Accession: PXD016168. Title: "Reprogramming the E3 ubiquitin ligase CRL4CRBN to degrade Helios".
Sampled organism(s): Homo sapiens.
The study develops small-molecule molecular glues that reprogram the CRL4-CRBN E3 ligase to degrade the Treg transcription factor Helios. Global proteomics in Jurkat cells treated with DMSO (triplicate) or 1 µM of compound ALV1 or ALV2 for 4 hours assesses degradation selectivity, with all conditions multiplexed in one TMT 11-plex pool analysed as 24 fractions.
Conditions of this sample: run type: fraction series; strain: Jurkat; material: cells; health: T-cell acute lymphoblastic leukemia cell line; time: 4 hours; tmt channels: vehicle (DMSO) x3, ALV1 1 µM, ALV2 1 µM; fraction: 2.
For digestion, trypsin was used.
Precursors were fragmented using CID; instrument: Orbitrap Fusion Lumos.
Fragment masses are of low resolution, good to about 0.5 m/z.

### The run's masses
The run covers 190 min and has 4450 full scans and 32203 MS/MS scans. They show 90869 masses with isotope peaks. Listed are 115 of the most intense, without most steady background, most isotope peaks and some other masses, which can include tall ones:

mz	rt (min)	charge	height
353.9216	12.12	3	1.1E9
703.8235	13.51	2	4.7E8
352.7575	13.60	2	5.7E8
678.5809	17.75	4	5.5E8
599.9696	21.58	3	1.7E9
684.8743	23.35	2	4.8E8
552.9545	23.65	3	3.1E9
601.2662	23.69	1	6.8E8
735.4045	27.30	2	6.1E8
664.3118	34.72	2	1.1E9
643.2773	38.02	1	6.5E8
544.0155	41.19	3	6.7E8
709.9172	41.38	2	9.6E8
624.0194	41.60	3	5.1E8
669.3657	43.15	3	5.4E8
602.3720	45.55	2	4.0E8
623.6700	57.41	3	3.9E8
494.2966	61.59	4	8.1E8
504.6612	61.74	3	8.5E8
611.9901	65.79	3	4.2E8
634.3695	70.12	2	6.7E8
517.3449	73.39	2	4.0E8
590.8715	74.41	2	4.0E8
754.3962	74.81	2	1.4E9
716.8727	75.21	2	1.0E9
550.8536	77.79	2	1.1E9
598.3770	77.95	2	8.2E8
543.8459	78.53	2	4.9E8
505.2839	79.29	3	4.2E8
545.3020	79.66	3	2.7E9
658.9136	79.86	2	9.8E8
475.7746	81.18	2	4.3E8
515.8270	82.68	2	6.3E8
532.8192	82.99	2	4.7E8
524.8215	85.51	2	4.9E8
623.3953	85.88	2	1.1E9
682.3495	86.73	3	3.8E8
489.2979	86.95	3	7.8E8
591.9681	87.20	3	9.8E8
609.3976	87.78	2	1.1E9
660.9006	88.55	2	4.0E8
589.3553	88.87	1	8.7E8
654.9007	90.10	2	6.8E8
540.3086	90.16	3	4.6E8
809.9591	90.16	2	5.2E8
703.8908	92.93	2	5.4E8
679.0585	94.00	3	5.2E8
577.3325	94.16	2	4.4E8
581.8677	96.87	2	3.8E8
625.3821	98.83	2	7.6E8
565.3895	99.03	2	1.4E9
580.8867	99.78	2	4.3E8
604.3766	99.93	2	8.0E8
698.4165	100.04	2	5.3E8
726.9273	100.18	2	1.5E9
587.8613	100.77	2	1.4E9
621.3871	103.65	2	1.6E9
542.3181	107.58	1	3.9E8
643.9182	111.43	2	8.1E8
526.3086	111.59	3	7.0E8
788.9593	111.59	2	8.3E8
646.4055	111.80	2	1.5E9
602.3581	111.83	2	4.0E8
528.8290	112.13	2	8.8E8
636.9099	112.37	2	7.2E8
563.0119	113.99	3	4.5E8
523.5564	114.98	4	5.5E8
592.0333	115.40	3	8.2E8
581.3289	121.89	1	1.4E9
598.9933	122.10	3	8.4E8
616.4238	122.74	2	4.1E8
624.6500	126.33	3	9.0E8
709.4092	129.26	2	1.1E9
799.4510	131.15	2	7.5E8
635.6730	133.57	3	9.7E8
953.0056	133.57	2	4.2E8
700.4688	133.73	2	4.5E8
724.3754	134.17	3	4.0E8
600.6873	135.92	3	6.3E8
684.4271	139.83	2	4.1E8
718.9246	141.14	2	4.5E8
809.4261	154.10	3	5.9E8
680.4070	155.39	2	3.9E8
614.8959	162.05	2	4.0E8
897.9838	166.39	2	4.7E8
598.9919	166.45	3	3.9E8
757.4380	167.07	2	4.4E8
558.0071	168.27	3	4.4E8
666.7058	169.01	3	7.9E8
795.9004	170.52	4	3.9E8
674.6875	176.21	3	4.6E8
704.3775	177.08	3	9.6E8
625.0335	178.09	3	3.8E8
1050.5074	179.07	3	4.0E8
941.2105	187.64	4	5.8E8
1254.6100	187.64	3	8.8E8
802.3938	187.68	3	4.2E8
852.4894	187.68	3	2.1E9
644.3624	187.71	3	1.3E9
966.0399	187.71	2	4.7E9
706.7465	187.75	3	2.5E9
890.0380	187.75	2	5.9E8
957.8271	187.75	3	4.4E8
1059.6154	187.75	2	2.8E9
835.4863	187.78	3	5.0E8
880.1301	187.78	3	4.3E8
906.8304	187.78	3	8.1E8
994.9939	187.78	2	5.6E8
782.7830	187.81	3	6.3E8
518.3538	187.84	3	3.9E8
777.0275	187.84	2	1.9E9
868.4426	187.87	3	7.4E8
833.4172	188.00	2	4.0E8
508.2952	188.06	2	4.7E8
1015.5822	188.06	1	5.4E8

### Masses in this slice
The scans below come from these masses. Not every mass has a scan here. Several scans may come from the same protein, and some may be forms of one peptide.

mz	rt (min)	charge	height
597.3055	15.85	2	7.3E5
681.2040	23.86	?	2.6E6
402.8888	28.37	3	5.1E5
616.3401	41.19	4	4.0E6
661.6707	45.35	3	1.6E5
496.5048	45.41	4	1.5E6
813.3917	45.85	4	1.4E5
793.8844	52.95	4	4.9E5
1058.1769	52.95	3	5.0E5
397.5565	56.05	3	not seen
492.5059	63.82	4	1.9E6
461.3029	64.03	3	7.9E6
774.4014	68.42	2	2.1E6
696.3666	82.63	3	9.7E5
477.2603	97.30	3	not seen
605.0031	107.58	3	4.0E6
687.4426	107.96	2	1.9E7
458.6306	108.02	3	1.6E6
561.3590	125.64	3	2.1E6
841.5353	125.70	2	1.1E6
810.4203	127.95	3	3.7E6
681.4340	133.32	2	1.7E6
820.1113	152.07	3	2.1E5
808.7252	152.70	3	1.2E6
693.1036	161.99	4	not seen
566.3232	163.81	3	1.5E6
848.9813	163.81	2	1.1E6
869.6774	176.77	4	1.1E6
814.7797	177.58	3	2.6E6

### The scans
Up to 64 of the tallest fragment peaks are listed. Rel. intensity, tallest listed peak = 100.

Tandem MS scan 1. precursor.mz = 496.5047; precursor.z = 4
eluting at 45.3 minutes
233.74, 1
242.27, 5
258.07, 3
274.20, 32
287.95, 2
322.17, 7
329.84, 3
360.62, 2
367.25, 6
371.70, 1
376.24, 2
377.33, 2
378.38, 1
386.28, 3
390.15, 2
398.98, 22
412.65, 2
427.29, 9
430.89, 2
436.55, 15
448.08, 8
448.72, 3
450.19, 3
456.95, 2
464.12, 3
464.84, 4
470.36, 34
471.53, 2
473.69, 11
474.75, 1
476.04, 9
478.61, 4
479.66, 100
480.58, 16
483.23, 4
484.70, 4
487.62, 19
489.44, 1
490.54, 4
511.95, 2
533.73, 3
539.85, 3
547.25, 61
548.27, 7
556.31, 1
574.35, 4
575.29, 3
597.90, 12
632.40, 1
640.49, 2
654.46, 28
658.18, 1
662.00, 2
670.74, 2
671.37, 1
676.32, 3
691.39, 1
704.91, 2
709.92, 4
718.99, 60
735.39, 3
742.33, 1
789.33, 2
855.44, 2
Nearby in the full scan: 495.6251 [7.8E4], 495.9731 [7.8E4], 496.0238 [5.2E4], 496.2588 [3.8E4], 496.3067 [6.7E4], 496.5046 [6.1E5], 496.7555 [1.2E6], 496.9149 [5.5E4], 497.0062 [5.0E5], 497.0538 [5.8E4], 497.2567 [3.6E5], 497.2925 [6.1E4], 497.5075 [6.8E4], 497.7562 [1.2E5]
Peak annotations: {"y2": 322.17, "y3": 450.19, "y4": 547.25, "y4 2+": 274.20, "y5": 676.32, "y6": 789.33, "y12 2+": 735.39, "b1": 367.25, "b8 2+": 597.90, "b8 3+": 398.98, "b9 2+": 654.46, "b9 3+": 436.55, "b10 2+": 718.99, "b10 3+": 479.66, "y4 iso1": 548.27}
Proposed peptide: (tmt)-HFEVLHSDLEPQM(ox)R (0.99)
Source protein: G1/S-specific cyclin-E2 (CCNE2, O96020)

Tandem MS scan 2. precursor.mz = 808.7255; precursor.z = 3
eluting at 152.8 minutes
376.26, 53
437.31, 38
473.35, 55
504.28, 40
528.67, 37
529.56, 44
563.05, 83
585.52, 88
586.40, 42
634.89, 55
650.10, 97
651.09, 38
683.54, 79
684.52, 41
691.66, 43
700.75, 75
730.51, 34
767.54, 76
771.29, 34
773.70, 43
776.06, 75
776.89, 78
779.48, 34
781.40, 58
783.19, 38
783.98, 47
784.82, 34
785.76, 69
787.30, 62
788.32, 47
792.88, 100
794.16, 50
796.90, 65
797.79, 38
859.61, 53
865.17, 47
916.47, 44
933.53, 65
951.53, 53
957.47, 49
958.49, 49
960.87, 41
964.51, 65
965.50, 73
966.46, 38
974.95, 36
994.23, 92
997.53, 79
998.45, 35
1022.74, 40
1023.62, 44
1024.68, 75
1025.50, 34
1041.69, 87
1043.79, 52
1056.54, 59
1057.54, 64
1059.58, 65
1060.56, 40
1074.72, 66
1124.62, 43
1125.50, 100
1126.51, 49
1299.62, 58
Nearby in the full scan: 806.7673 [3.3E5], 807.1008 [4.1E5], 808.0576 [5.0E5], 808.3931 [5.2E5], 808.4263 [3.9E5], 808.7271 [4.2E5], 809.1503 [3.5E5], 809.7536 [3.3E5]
Peak annotations: {"y3": 437.31, "y8": 964.51, "y9 2+": 563.05, "b6": 957.47, "b7": 1056.54, "b9 2+": 650.10, "b17 2+ or y9": 1124.62}
Proposed peptide: (tmt)-YAWSGYVIEC(cam)PNC(cam)GVVYR selected as M+2 (0.50) or none of these (0.50)
Source protein: Zinc finger FYVE domain-containing protein 1 (ZFYVE1, Q9HBF4), if the peptide is right

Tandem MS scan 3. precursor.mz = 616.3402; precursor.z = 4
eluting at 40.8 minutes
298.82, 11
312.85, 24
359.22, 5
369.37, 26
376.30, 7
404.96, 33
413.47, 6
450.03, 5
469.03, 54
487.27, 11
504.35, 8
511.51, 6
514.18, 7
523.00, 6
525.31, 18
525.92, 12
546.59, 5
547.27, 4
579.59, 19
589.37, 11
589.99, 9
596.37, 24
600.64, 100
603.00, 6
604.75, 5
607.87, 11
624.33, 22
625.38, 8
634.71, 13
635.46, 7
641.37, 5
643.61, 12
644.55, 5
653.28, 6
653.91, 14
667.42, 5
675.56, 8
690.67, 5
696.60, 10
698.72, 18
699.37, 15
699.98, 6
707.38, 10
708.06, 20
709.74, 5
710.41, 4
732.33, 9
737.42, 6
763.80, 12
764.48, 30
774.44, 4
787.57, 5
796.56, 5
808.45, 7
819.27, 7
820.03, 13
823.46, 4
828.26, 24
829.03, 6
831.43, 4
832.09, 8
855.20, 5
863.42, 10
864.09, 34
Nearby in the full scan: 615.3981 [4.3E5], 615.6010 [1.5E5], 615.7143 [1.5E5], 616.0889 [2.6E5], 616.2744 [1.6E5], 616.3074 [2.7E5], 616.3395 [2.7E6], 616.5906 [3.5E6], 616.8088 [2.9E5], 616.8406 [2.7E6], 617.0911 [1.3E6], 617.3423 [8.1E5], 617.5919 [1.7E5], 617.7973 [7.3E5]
Peak annotations: {"y1": 376.30, "y2": 504.35, "y3": 641.37, "y7 2+": 579.59, "y8 2+": 643.61, "y9 2+": 707.38, "y10 2+": 763.80, "y11 2+": 828.26, "y12 2+": 863.42, "b2": 487.27, "b3": 624.33, "b3 2+": 312.85, "b4": 737.42, "b4 2+": 369.37, "b5": 808.45, "b5 2+": 404.96, "b6 2+": 469.03, "b7 2+": 525.31, "b8 2+": 589.37, "a3": 596.37, "b3 iso1": 625.38}
Proposed peptide: (tmt)-EQHLAQLQQLQQM(ox)HQK(tmt) (0.99)
Source protein: YLP motif-containing protein 1 (YLPM1, P49750)

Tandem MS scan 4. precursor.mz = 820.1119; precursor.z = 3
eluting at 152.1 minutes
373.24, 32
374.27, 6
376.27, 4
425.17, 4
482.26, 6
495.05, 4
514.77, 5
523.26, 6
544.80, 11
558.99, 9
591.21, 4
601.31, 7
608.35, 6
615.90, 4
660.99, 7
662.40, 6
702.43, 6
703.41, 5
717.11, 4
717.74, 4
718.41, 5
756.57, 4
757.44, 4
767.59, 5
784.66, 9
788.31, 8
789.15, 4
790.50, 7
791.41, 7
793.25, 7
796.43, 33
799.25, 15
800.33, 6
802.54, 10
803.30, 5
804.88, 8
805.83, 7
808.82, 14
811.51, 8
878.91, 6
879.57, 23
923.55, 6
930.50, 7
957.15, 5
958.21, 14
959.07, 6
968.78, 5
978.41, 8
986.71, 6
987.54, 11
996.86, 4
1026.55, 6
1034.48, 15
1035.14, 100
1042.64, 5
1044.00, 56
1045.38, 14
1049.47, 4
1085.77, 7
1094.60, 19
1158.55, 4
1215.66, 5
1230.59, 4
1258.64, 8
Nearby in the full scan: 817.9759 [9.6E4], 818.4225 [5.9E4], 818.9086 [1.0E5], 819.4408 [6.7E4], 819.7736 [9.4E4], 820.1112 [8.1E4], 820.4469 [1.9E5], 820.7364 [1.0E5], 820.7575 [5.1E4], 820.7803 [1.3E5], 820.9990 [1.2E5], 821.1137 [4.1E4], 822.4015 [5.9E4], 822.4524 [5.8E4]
Peak annotations: {"y3": 373.24, "y6": 702.43, "b5": 788.31, "b8": 1045.38, "b9 2+": 558.99, "b15 2+": 878.91, "b18 2+": 1044.00, "b18-H2O 2+": 1034.48, "b17-H2O 2+ or b17-NH3 2+": 978.41, "y3 iso1": 374.27, "b5 iso1": 789.15}
Proposed peptide: (tmt)-QM(ox)LLGASVALENGNIDTITPR (0.90)
Source protein: Dedicator of cytokinesis protein 10 (DOCK10, Q96BY6)

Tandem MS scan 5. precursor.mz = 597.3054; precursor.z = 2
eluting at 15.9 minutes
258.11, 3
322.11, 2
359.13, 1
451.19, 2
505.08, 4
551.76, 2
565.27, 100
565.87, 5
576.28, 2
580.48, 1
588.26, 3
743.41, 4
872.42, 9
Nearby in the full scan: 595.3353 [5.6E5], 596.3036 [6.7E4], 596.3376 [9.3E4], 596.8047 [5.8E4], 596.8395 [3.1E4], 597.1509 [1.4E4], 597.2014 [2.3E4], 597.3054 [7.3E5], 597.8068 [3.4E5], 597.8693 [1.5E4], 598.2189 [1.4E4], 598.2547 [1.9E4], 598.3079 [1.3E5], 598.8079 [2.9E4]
Peak annotations: {"y2": 322.11, "y3": 451.19, "b1": 359.13, "b5": 743.41, "b6": 872.42, "precursor-H2O 2+": 588.26}
Proposed peptide: (tmt)-EAALEEM(ox)R (0.90)
Source protein: Ligand-dependent nuclear receptor-interacting factor 1 (LRIF1, Q5T3J3)

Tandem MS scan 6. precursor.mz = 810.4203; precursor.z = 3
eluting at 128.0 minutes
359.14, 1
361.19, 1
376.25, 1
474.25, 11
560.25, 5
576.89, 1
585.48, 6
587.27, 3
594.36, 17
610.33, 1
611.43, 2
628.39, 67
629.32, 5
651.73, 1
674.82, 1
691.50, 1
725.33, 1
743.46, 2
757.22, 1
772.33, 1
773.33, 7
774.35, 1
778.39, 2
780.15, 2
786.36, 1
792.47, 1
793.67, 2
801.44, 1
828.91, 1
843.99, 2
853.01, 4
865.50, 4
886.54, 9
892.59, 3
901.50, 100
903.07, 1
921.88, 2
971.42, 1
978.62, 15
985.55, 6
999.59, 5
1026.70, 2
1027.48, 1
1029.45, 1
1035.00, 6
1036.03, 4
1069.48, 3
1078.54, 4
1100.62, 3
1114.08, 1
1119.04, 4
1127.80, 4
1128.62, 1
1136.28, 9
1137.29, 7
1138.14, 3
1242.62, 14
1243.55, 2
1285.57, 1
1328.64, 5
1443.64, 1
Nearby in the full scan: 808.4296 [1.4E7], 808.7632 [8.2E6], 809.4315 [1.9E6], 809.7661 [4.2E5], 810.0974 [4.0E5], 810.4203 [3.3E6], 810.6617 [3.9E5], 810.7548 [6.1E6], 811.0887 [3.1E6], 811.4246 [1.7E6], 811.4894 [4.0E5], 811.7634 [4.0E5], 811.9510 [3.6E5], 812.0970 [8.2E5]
Peak annotations: {"y6": 628.39, "y10 2+": 594.36, "y15 2+": 921.88, "y16 2+": 978.62, "b2": 474.25, "b3": 587.27, "b4": 773.33, "b5": 886.54, "b6": 999.59, "b8": 1242.62, "b11 2+": 843.99, "b12 2+": 901.50, "b14 2+": 985.55, "b15 2+": 1035.00, "b16 2+": 1078.54, "y10-H2O 2+": 585.48, "b12-H2O 2+": 892.59, "b16-H2O 2+": 1069.48, "b17-H2O 2+": 1119.04, "y6 iso1": 629.32, "b4 iso1": 774.35, "b8 iso1": 1243.55}
Proposed peptide: (tmt)-EDLWILQDQC(cam)RDPAVSVR (0.99)
Source protein: Condensin-2 complex subunit D3 (NCAPD3, P42695)

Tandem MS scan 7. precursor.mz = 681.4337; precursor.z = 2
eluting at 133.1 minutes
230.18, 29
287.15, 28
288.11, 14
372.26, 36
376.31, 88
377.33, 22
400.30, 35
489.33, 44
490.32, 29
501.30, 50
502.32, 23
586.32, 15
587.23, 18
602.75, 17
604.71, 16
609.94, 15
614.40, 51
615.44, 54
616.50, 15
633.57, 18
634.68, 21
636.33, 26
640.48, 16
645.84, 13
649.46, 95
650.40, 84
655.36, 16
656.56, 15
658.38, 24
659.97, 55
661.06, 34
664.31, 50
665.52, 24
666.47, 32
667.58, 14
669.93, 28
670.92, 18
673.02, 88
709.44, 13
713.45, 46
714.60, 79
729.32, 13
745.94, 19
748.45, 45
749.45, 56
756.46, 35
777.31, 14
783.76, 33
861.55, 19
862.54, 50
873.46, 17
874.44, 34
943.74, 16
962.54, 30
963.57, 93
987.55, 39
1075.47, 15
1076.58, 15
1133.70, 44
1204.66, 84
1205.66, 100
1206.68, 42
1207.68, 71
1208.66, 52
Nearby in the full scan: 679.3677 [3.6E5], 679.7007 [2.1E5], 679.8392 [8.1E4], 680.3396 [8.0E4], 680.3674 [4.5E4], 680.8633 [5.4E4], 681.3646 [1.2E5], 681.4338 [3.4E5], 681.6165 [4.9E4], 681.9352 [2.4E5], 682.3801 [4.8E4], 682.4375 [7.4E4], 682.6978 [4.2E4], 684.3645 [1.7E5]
Peak annotations: {"y1": 376.31, "y2": 489.33, "y3": 649.46, "y4": 748.45, "y5": 861.55, "y6": 962.54, "b1": 287.15, "b2": 400.30, "b3": 501.30, "b4": 614.40, "b5": 713.45, "b6": 873.46, "a2": 372.26, "y1 iso1": 377.33}
Proposed peptide: (tmt)-GITLVC(cam)LK(tmt) (0.99)
Source protein: Zinc finger protein 280C (ZNF280C, Q8ND82)

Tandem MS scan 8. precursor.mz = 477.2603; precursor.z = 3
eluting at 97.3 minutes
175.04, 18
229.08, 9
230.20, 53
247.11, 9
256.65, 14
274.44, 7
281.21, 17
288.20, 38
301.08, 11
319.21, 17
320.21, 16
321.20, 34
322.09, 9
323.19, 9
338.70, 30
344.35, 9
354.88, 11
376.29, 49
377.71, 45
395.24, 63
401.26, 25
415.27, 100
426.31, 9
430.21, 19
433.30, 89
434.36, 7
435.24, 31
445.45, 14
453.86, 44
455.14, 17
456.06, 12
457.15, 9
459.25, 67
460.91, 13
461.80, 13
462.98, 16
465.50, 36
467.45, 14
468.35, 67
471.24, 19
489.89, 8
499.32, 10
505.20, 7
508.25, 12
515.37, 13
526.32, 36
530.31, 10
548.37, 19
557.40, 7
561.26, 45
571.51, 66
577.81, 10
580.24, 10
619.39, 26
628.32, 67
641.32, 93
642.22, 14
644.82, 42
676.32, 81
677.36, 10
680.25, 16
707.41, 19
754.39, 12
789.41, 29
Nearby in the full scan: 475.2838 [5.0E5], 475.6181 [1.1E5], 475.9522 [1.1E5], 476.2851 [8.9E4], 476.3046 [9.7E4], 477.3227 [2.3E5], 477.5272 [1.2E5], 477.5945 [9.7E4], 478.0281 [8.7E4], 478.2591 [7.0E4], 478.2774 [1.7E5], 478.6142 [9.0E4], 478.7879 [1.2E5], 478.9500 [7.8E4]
Peak annotations: {"y1": 175.04, "y2": 288.20, "y3": 401.26, "y4": 561.26, "y4 2+": 281.21, "y5": 676.32, "y5 2+": 338.70, "y6": 789.41, "y6 2+": 395.24, "y8 2+": 508.25, "b2": 415.27, "b4": 641.32, "b5": 754.39, "b5 2+": 377.71, "b6 2+": 435.24, "b7 2+": 515.37, "b9 2+": 628.32, "b6-H2O 2+": 426.31, "precursor-H2O 3+": 471.24, "b4 iso1": 642.22, "y5 iso1": 677.36}
Proposed peptide: (tmt)-NAPELDC(cam)LIR (0.99)
Source protein: Protein TASOR (TASOR, Q9UK61)

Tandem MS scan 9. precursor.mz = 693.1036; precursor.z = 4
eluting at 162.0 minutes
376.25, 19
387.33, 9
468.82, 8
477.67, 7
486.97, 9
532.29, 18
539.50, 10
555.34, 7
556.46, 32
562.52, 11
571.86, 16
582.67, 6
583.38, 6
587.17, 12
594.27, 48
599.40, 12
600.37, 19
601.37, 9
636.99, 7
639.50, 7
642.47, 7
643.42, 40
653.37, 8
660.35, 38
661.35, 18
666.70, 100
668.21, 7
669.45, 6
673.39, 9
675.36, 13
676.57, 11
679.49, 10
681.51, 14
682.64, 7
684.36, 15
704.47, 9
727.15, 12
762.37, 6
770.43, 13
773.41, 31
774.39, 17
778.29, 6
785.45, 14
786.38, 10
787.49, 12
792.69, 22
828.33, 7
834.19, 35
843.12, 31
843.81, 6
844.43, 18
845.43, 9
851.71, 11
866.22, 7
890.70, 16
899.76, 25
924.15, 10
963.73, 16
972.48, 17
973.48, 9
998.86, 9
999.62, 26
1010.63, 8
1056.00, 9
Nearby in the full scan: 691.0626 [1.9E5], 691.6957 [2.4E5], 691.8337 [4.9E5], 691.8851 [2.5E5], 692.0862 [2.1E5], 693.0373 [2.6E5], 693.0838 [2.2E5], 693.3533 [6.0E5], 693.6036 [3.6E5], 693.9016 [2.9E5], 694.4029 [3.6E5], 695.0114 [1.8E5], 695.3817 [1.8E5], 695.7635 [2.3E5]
Peak annotations: {"y4": 532.29, "y5": 660.35, "y6": 773.41, "y6 2+": 387.33, "y7": 844.43, "y8": 972.48, "y8 2+": 486.97, "y10 2+": 594.27, "b3": 556.46, "b10 2+": 727.15, "b11 2+": 792.69, "b12 2+": 843.12, "b13 2+": 899.76, "b14 2+": 963.73, "b16 2+": 1056.00, "b12-H2O 2+": 834.19, "y5 iso1": 661.35, "y6 iso1": 774.39, "y7 iso1": 845.43, "y8 iso1": 973.48}
Proposed peptide: (tmt)-VVQEENQHMQMTIQALQDELR (0.99)
Source protein: ELKS/Rab6-interacting/CAST family member 1 (ERC1, Q8IUD2)

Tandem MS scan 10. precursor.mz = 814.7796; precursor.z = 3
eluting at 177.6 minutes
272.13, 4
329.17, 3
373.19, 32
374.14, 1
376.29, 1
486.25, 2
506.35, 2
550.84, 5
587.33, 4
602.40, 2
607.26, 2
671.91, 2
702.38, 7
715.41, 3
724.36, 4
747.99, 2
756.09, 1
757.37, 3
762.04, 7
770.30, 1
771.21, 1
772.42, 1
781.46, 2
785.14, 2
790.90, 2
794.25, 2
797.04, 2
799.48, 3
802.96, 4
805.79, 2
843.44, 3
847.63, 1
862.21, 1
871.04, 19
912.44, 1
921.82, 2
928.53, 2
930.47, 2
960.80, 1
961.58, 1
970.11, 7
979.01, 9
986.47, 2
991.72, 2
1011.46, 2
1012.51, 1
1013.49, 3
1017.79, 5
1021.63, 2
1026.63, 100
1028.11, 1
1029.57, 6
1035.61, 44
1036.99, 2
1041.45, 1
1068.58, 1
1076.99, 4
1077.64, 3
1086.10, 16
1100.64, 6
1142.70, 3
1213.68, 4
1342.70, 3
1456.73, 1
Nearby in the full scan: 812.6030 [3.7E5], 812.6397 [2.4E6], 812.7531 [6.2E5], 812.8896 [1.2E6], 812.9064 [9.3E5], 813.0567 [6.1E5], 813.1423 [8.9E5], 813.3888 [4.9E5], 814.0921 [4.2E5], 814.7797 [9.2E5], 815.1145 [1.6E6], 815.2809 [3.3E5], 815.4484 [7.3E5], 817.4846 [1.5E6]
Relative to scan 4, the neutral mass is about 16.00 Da lighter. Recurring here: that scan's y3 and y6. Shifted by that mass, divided by the ion's charge: scan 4's b8 to 1029.57, b15 2+ to 871.04, b18 2+ to 1035.61.
Peak annotations: {"y2": 272.13, "y3": 373.19, "y5": 587.33, "y6": 702.38, "y9": 986.47, "b4": 715.41, "b6": 843.44, "b8": 1029.57, "b10": 1213.68, "b12": 1456.73, "b15 2+": 871.04, "b16 2+": 928.53, "b17 2+": 979.01, "b18 2+": 1035.61, "b19 2+": 1086.10, "b17-H2O 2+": 970.11, "b18-H2O 2+": 1026.63, "b19-H2O 2+": 1076.99, "y3 iso1": 374.14}
Proposed peptide: (tmt)-QMLLGASVALENGNIDTITPR (0.98)
Source protein: Dedicator of cytokinesis protein 10 (DOCK10, Q96BY6)

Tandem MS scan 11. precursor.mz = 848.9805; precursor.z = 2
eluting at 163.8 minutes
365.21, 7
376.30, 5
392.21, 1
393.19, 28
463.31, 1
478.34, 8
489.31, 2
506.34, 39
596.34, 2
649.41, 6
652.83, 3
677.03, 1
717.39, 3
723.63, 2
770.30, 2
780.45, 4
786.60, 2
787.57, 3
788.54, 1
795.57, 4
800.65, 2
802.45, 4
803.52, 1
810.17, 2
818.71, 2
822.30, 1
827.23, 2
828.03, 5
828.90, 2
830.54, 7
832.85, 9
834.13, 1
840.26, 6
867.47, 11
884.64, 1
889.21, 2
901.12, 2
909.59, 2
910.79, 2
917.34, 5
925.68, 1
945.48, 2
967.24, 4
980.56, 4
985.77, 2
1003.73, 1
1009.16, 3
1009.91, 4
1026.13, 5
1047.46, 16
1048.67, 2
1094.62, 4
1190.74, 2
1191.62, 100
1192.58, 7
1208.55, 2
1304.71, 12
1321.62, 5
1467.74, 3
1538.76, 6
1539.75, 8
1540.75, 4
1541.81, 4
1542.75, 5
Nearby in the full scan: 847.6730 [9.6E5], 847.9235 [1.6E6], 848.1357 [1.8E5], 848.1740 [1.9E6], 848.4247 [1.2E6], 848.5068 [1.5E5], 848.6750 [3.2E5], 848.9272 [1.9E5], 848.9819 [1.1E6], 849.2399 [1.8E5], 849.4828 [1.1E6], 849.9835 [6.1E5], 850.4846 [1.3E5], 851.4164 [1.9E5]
Peak annotations: {"y1": 376.30, "y3": 649.41, "y4": 780.45, "y5": 867.47, "y6": 980.56, "y7": 1094.62, "y8": 1191.62, "y9": 1304.71, "y9 2+": 652.83, "b1": 393.19, "b2": 506.34, "b4": 717.39, "b5": 830.54, "b8": 1208.55, "b9": 1321.62, "a1": 365.21, "a2": 478.34, "a5": 802.45, "y8 iso1": 1192.58}
Proposed peptide: (tmt)-YIPNISMC(cam)LK(tmt) (0.99)
Source protein: Condensin-2 complex subunit D3 (NCAPD3, P42695)

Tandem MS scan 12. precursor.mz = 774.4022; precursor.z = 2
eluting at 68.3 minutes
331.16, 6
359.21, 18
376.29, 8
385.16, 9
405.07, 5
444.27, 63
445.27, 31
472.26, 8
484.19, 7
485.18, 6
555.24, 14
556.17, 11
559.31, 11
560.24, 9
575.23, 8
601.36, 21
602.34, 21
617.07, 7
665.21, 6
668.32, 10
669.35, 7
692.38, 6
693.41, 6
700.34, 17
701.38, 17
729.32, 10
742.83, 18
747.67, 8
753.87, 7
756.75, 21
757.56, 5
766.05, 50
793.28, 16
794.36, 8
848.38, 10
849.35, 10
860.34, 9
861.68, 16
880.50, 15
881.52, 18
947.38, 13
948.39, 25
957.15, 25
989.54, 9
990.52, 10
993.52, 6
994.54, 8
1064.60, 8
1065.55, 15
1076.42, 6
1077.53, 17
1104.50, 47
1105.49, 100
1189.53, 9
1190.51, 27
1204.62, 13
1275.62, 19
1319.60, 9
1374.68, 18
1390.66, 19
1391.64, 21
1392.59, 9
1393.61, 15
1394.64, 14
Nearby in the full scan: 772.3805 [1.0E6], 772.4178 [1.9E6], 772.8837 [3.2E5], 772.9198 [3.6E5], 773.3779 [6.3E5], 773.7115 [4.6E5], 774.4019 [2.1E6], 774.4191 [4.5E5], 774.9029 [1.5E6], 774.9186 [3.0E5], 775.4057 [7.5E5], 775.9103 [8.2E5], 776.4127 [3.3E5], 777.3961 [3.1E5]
Peak annotations: {"y5": 559.31, "y7": 848.38, "y8": 947.38, "y10": 1189.53, "b1": 359.21, "b2": 472.26, "b3": 601.36, "b4": 700.34, "b5": 860.34, "b6": 989.54, "b7": 1104.50, "a1": 331.16, "y4 or a2": 444.27}
Proposed peptide: (tmt)-ELEVC(cam)EDVAVR (0.99)
Source protein: Condensin-2 complex subunit D3 (NCAPD3, P42695)

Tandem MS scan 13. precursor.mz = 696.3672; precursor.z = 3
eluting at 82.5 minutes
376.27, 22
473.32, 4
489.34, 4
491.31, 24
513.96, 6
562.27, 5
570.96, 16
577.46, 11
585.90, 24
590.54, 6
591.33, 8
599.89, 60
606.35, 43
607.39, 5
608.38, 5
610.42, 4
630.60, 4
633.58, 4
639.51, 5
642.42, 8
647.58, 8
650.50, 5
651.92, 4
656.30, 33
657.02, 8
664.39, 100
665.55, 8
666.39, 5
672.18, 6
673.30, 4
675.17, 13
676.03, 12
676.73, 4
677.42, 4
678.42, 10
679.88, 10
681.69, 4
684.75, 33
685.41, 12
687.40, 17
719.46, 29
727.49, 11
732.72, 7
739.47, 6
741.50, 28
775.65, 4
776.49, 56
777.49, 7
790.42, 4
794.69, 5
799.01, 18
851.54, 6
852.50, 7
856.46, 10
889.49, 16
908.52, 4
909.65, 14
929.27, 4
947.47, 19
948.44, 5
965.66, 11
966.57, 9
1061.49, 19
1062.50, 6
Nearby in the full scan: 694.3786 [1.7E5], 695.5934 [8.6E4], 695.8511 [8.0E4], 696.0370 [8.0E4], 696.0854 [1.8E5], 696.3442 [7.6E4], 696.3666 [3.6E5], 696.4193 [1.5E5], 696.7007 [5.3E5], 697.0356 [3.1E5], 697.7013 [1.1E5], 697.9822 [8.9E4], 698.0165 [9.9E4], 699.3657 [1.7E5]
Peak annotations: {"y1": 376.27, "y2": 491.31, "y3": 606.35, "y4": 719.46, "y5": 776.49, "y6": 889.49, "y7 2+": 513.96, "y8 2+": 570.96, "b2": 489.34, "b6": 947.47, "b7": 1061.49, "b8 2+": 599.89, "b9 2+": 656.30, "b11 2+": 741.50, "b12 2+": 799.01, "b13 2+": 856.46, "y2-H2O": 473.32, "b10 2+ or y10 2+": 684.75, "y3 iso1": 607.39, "y5 iso1": 777.49, "b6 iso1": 948.44, "b7 iso1": 1062.50}
Proposed peptide: (tmt)-VC(cam)TELDNHLGIN(deam)DK(tmt) (0.99)
Source protein: ATP-dependent RNA helicase DHX8 (DHX8, Q14562)

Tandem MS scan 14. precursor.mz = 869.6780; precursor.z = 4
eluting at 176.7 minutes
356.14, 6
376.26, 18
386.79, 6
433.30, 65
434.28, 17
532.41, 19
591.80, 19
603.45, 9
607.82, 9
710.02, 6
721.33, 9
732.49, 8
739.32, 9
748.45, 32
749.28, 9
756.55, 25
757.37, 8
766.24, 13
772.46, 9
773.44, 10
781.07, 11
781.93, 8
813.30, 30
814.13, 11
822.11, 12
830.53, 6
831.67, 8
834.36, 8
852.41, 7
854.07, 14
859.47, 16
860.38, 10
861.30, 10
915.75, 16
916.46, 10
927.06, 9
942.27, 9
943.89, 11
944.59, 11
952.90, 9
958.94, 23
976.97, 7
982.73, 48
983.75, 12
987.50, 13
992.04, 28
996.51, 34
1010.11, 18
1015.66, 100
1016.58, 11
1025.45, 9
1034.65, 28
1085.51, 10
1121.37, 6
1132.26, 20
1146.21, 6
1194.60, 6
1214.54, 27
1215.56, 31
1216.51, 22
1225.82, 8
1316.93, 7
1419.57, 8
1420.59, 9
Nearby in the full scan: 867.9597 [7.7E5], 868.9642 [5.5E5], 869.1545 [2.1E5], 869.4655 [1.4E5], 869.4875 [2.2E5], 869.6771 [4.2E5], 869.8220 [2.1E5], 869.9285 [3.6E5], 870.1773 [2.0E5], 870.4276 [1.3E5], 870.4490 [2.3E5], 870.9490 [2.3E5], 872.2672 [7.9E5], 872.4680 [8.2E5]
Peak annotations: {"y1": 376.26, "y2": 433.30, "y3": 532.41, "y4": 603.45, "y5": 732.49, "b5": 859.47, "b7": 1085.51, "b8": 1214.54, "b11 2+": 756.55, "b15 2+": 992.04, "y15 2+ or b15-H2O 2+": 982.73, "y2 iso1": 434.28, "b5 iso1": 860.38}
Proposed peptide: (tmt)-ILQDC(cam)PEEPEAINDEEQFDEIEAVGK(tmt) (0.90)
Source protein: SEC14 domain and spectrin repeat-containing protein 1 (SESTD1, Q86VW0)

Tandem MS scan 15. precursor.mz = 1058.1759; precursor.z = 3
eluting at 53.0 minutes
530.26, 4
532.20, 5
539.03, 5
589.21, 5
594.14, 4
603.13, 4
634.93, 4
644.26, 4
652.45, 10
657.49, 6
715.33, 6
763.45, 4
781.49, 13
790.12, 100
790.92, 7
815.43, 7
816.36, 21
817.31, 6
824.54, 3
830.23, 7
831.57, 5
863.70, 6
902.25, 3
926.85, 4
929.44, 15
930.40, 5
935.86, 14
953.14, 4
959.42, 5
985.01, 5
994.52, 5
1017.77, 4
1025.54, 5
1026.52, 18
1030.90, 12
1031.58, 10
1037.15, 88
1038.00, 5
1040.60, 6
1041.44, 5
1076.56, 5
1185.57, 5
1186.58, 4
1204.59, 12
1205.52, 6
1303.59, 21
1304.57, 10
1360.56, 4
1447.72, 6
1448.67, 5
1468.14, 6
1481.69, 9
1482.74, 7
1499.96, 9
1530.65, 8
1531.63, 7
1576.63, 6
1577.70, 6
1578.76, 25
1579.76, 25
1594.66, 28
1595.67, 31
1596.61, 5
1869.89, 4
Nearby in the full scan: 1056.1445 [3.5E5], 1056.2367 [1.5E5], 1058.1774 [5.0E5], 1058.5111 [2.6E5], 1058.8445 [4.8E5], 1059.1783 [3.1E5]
Peak annotations: {"y6": 715.33, "y7": 816.36, "y10": 1185.57, "y13": 1481.69, "y14": 1578.76, "y14 2+": 790.12, "y17": 1869.89, "y17 2+": 935.86, "y18 2+": 985.01, "b4": 532.20, "b5": 589.21, "b7": 815.43, "b9": 1076.56, "b10": 1204.59, "b11": 1303.59, "b11 2+": 652.45, "b12": 1360.56, "b13": 1447.72, "b14": 1594.66, "b18 2+": 994.52, "b27 2+": 1499.96, "y8 or b8": 929.44, "y7 iso1": 817.31, "b10 iso1": 1205.52, "b11 iso1": 1304.57, "b13 iso1": 1448.67, "y13 iso1": 1482.74, "y14 iso1": 1579.76, "b14 iso1": 1595.67}
Proposed peptide: (tmt)-SGASGPENFQVGSM(ox)PPAQQQITSGQMHR (0.99)
Source protein: Talin-1 (TLN1, Q9Y490)

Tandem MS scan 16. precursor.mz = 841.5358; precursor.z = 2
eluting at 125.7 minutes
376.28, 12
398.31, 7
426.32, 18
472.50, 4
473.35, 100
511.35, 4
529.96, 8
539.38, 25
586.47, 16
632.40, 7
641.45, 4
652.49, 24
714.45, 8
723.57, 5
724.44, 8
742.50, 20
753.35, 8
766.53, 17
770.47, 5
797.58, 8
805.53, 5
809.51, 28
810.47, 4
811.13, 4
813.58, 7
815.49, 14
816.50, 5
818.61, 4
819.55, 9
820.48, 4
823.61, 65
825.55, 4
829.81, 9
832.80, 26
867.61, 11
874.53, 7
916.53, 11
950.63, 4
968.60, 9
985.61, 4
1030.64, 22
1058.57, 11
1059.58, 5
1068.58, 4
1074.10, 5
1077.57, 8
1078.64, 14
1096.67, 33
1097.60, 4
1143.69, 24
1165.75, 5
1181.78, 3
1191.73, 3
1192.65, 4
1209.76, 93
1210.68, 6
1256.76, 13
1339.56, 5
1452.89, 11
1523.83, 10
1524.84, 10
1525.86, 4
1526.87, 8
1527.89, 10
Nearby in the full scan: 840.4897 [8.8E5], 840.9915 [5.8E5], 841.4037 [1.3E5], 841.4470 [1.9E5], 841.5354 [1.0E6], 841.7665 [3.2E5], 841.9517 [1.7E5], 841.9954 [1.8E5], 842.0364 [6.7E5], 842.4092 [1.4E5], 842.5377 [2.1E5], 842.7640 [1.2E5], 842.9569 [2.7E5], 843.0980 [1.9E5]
Peak annotations: {"y1": 376.28, "y2": 473.35, "y3": 586.47, "y4": 714.45, "y5": 815.49, "y6": 916.53, "y7": 1030.64, "y8": 1143.69, "y9": 1256.76, "b2": 426.32, "b3": 539.38, "b4": 652.49, "b5": 766.53, "b6": 867.61, "b7": 968.60, "b8": 1096.67, "b9": 1209.76, "y5-H2O": 797.58, "b7-H2O": 950.63, "b8-H2O": 1078.64, "b9-H2O": 1191.73, "b9-NH3": 1192.65, "a2": 398.31, "a3": 511.35, "a8": 1068.58, "a9": 1181.78, "precursor-H2O 2+": 832.80, "y5 iso1": 816.50, "b8 iso1": 1097.60, "b9 iso1": 1210.68}
Proposed peptide: (tmt)-PVILNTTQIPK(tmt) (0.99)
Source protein: Ligand-dependent nuclear receptor-interacting factor 1 (LRIF1, Q5T3J3)

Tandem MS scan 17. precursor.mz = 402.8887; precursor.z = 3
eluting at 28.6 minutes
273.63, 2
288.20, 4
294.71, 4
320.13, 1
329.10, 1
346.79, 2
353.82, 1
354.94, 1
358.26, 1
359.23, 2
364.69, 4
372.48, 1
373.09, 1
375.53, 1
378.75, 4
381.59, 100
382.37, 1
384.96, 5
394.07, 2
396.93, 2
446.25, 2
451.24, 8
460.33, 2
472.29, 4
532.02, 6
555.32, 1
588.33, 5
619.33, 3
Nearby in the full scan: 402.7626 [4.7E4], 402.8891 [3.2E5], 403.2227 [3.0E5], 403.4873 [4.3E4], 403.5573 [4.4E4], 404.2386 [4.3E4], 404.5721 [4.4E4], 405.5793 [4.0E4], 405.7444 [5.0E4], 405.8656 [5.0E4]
Peak annotations: {"y2": 288.20, "y3": 451.24, "y4": 588.33, "y4 2+": 294.71, "b2": 472.29, "b3": 619.33, "b4 2+": 378.75, "b5 2+": 460.33}
Proposed peptide: (tmt)-ELM(ox)HYLR (0.99)
Source protein: Condensin-2 complex subunit D3 (NCAPD3, P42695)

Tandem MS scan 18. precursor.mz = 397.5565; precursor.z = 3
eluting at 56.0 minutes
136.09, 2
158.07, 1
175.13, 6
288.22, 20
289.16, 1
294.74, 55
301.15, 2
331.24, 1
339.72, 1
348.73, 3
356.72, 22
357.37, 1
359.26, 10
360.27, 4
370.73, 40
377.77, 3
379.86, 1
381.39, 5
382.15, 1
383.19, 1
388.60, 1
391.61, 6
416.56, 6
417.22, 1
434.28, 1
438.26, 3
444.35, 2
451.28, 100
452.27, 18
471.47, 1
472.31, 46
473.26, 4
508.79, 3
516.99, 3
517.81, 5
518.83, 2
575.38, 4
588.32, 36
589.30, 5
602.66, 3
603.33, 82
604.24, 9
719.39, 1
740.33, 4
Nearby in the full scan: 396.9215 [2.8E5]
Against scan 17, this peptide measures about 16.00 Da lighter. Shared peaks include scan 17's b2, y2, y3, y4 and y4 2+. Moved by the same mass, divided by the ion's charge: that scan's b3 to 603.33, b4 2+ to 370.73.
Peak annotations: {"y1": 175.13, "y2": 288.22, "y3": 451.28, "y4": 588.32, "y4 2+": 294.74, "y5": 719.39, "b1": 359.26, "b2": 472.31, "b3": 603.33, "b4": 740.33, "b4 2+": 370.73, "b6 2+": 508.79, "a3": 575.38, "precursor-H2O 3+": 391.61, "b2 iso1": 473.26, "y4 iso1": 589.30, "b3 iso1": 604.24}
Proposed peptide: (tmt)-ELMHYLR (0.99)
Source protein: Condensin-2 complex subunit D3 (NCAPD3, P42695)

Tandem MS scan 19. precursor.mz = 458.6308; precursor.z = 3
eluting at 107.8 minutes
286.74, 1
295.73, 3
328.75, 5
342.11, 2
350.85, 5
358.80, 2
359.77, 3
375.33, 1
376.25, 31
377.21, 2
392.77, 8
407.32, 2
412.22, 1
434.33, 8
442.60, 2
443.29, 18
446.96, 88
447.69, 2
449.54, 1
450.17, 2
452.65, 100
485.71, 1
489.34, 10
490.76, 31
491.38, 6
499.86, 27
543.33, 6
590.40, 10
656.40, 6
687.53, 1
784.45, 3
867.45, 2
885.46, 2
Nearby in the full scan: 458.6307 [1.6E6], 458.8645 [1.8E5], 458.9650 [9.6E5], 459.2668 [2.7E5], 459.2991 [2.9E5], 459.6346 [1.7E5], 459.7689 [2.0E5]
Peak annotations: {"y1": 376.25, "y2": 489.34, "y3": 590.40, "y3 2+": 295.73, "y4 2+": 359.77, "b3": 543.33, "b4": 656.40, "b4 2+": 328.75, "b5": 784.45, "b5 2+": 392.77, "b6": 885.46, "y4-H2O 2+": 350.85, "y5-H2O 2+": 407.32, "b6-H2O": 867.45, "b6-H2O 2+": 434.33, "b7-H2O 2+": 490.76, "precursor-H2O 3+": 452.65, "y1 iso1": 377.21}
Proposed peptide: (tmt)-ELALQTLK(tmt) (0.99)
Source protein: ATP-dependent RNA helicase DDX54 (DDX54, Q8TDD1)

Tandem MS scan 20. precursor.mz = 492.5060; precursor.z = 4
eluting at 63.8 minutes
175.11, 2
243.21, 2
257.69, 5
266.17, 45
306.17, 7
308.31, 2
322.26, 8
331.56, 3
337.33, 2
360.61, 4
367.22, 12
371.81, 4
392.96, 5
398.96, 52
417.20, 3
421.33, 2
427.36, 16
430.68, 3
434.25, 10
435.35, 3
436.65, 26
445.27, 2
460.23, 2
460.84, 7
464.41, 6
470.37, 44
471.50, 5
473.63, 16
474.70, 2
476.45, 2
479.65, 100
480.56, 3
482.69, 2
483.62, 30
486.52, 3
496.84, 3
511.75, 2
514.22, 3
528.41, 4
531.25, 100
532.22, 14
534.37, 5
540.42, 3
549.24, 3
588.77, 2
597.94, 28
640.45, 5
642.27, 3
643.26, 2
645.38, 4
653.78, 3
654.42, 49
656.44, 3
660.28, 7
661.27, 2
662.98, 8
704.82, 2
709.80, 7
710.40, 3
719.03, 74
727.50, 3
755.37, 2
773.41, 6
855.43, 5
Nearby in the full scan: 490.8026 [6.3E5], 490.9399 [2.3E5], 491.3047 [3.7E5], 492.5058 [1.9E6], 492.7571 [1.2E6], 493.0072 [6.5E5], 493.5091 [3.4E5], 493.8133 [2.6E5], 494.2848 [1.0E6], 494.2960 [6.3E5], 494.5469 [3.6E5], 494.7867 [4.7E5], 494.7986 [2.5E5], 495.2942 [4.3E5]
Relative to scan 1, the neutral mass is about 15.99 Da lighter. The peaks in common include that scan's b1, b8 2+, b8 3+, b9 2+ and b10 2+. Moved by the same mass, divided by the ion's charge: scan 1's y2 to 306.17, y3 to 434.25, y4 to 531.25, y4 2+ to 266.17, y5 to 660.28.
Peak annotations: {"y1": 175.11, "y2": 306.17, "y3": 434.25, "y4": 531.25, "y4 2+": 266.17, "y5": 660.28, "y6": 773.41, "y11 2+": 662.98, "y12 2+": 727.50, "b1": 367.22, "b3 2+": 322.26, "b5": 855.43, "b7 2+": 540.42, "b8 2+": 597.94, "b8 3+": 398.96, "b9 2+": 654.42, "b10 2+": 719.03, "y3-NH3": 417.20, "y5-H2O": 642.27, "y3 iso1": 435.35, "y4 iso1": 532.22, "y5 iso1": 661.27}
Proposed peptide: (tmt)-HFEVLHSDLEPQMR (0.99)
Source protein: G1/S-specific cyclin-E2 (CCNE2, O96020)

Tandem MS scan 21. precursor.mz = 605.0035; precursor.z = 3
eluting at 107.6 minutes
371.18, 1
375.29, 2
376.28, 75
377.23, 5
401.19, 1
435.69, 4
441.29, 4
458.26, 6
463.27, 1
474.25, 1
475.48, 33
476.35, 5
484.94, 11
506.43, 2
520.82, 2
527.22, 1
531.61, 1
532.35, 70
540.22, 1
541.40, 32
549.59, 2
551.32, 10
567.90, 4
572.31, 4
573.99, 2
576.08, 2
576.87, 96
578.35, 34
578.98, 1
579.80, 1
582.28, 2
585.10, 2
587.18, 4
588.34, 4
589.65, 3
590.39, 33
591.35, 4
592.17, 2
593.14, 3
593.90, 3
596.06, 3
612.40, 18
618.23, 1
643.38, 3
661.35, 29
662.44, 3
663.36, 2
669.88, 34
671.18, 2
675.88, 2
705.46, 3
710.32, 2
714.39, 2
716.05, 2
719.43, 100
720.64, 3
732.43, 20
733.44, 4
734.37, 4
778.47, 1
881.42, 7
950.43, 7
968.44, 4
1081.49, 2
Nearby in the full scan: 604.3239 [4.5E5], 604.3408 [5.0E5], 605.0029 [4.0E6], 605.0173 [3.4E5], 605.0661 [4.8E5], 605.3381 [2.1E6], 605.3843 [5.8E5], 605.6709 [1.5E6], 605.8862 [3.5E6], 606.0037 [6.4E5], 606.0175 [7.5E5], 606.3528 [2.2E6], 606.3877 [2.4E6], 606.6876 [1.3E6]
Peak annotations: {"y1": 376.28, "y2": 475.48, "y3": 590.39, "y4": 661.35, "y5": 732.43, "y9 2+": 576.08, "b5": 734.37, "b6": 881.42, "b6 2+": 441.29, "b7": 968.44, "b7 2+": 484.94, "b8": 1081.49, "b8 2+": 541.40, "b9 2+": 576.87, "b10 2+": 612.40, "b11 2+": 669.88, "y4-H2O": 643.38, "y5-H2O": 714.39, "b7-H2O": 950.43, "b8-H2O 2+": 532.35, "y2 iso1": 476.35, "y3 iso1": 591.35, "y4 iso1": 662.44, "y5 iso1": 733.44}
Proposed peptide: (tmt)-M(ox)QSAAFSIAADVK(tmt) (0.99)
Source protein: YLP motif-containing protein 1 (YLPM1, P49750)

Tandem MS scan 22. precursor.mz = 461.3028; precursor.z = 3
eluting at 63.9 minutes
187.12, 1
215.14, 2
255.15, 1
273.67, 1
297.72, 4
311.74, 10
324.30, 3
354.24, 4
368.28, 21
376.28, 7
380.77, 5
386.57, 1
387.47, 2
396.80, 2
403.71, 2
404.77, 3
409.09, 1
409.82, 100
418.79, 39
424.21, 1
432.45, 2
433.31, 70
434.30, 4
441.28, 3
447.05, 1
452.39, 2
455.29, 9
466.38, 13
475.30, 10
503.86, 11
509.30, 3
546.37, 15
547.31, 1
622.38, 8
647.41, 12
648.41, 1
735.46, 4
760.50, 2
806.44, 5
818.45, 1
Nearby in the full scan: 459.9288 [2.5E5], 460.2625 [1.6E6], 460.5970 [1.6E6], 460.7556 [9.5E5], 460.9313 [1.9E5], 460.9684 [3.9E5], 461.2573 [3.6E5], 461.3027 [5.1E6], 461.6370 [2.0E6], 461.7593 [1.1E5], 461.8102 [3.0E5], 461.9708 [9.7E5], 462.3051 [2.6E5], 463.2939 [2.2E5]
Peak annotations: {"y1": 376.28, "y2": 433.31, "y3": 546.37, "y4": 647.41, "y4 2+": 324.30, "y5": 760.50, "y5 2+": 380.77, "b3": 509.30, "b4": 622.38, "b4 2+": 311.74, "b5": 735.46, "b5 2+": 368.28, "b6 2+": 418.79, "b7 2+": 475.30, "b8 2+": 503.86, "b6-H2O 2+": 409.82, "b7-H2O 2+": 466.38, "precursor-H2O 3+": 455.29, "y2 iso1": 434.30, "y3 iso1": 547.31, "y4 iso1": 648.41}
Proposed peptide: (tmt)-AHAIITLGK(tmt) (0.99)
Source protein: Condensin-2 complex subunit D3 (NCAPD3, P42695)

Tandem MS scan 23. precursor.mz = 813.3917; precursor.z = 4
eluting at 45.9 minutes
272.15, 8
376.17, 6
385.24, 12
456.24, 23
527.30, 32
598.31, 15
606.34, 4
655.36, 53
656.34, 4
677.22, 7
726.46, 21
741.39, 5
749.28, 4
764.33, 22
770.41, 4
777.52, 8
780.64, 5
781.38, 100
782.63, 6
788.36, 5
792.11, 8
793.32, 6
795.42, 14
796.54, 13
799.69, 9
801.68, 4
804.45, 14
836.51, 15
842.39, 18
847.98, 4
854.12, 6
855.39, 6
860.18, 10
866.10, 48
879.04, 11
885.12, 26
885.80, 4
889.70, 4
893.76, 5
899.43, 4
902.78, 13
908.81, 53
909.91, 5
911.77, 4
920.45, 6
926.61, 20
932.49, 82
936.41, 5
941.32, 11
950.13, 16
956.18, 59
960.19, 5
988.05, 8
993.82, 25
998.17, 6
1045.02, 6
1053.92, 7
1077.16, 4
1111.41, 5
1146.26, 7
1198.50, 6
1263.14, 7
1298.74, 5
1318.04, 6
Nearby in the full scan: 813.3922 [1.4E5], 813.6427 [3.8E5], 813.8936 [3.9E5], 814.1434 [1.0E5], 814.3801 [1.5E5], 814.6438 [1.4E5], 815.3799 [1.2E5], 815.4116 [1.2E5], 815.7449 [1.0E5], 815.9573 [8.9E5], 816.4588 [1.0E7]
Peak annotations: {"y2": 272.15, "y3": 385.24, "y4": 456.24, "y5": 527.30, "y6": 598.31, "y7": 655.36, "y8": 726.46, "y9": 855.39, "y15 2+": 749.28, "y26 3+": 860.18, "b16 2+": 941.32, "b18 2+": 1053.92, "b19 2+": 1111.41, "b21 2+": 1198.50, "b22 2+": 1263.14, "b23 2+": 1298.74, "b16-H2O 2+": 932.49, "b18-H2O 2+": 1045.02, "b24-H2O 2+": 1318.04}
Proposed peptide: (tmt)-EENAGAEAAQSLSHEQPQDSSEAGAAALPR (0.90)
Source protein: Protein TASOR (TASOR, Q9UK61)

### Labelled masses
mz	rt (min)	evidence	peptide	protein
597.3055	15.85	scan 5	(tmt)-EAALEEM(ox)R	LRIF1
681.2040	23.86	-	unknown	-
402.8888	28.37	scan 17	(tmt)-ELM(ox)HYLR	NCAPD3
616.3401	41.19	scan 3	(tmt)-EQHLAQLQQLQQM(ox)HQK(tmt)	YLPM1
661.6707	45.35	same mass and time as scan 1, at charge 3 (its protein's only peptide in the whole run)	(tmt)-HFEVLHSDLEPQM(ox)R	CCNE2 (rests on one peptide)
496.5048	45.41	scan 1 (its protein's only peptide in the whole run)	(tmt)-HFEVLHSDLEPQM(ox)R	CCNE2 (rests on one peptide)
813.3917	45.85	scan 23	(tmt)-EENAGAEAAQSLSHEQPQDSSEAGAAALPR	TASOR
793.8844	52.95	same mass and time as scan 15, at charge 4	(tmt)-SGASGPENFQVGSM(ox)PPAQQQITSGQMHR	TLN1
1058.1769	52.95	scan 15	(tmt)-SGASGPENFQVGSM(ox)PPAQQQITSGQMHR	TLN1
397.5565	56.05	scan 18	(tmt)-ELMHYLR	NCAPD3
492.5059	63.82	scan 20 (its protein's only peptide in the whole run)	(tmt)-HFEVLHSDLEPQMR	CCNE2 (rests on one peptide)
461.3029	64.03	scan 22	(tmt)-AHAIITLGK(tmt)	NCAPD3
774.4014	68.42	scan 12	(tmt)-ELEVC(cam)EDVAVR	NCAPD3
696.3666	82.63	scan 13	(tmt)-VC(cam)TELDNHLGIN(deam)DK(tmt)	DHX8
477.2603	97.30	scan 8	(tmt)-NAPELDC(cam)LIR	TASOR
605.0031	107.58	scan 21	(tmt)-M(ox)QSAAFSIAADVK(tmt)	YLPM1
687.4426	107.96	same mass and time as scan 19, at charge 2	(tmt)-ELALQTLK(tmt)	DDX54
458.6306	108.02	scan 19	(tmt)-ELALQTLK(tmt)	DDX54
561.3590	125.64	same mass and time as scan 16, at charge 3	(tmt)-PVILNTTQIPK(tmt)	LRIF1
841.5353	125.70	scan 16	(tmt)-PVILNTTQIPK(tmt)	LRIF1
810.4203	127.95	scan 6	(tmt)-EDLWILQDQC(cam)RDPAVSVR	NCAPD3
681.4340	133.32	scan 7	(tmt)-GITLVC(cam)LK(tmt)	ZNF280C
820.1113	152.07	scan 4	(tmt)-QM(ox)LLGASVALENGNIDTITPR	DOCK10
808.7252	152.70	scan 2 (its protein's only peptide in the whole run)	(tmt)-YAWSGYVIEC(cam)PNC(cam)GVVYR selected as M+2 (only a guess)	ZFYVE1, if the peptide is right (rests on one peptide)
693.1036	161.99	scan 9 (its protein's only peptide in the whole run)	(tmt)-VVQEENQHMQMTIQALQDELR	ERC1 (rests on one peptide)
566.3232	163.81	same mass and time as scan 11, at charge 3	(tmt)-YIPNISMC(cam)LK(tmt)	NCAPD3
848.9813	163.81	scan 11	(tmt)-YIPNISMC(cam)LK(tmt)	NCAPD3
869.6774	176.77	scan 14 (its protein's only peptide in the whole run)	(tmt)-ILQDC(cam)PEEPEAINDEEQFDEIEAVGK(tmt)	SESTD1 (rests on one peptide)
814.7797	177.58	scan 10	(tmt)-QMLLGASVALENGNIDTITPR	DOCK10

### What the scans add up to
- Scans 3 and 21: 2 peptides of YLP motif-containing protein 1 (YLPM1, P49750). These scans cover residues 55-70 and 879-891 of its 2146 residues.
- Scans 5 and 16: 2 peptides of Ligand-dependent nuclear receptor-interacting factor 1 (LRIF1, Q5T3J3). These scans cover residues 260-270 and 756-763 of its 769 residues.
- Scans 6, 11, 12, 17, 18 and 22: 5 peptides of Condensin-2 complex subunit D3 (NCAPD3, P42695). These scans cover residues 579-596, 921-929, 948-958, 979-988 and 1222-1228 of its 1498 residues.
- Scans 8 and 23: 2 peptides of Protein TASOR (TASOR, Q9UK61). These scans cover residues 58-87 and 1415-1424 of its 1670 residues.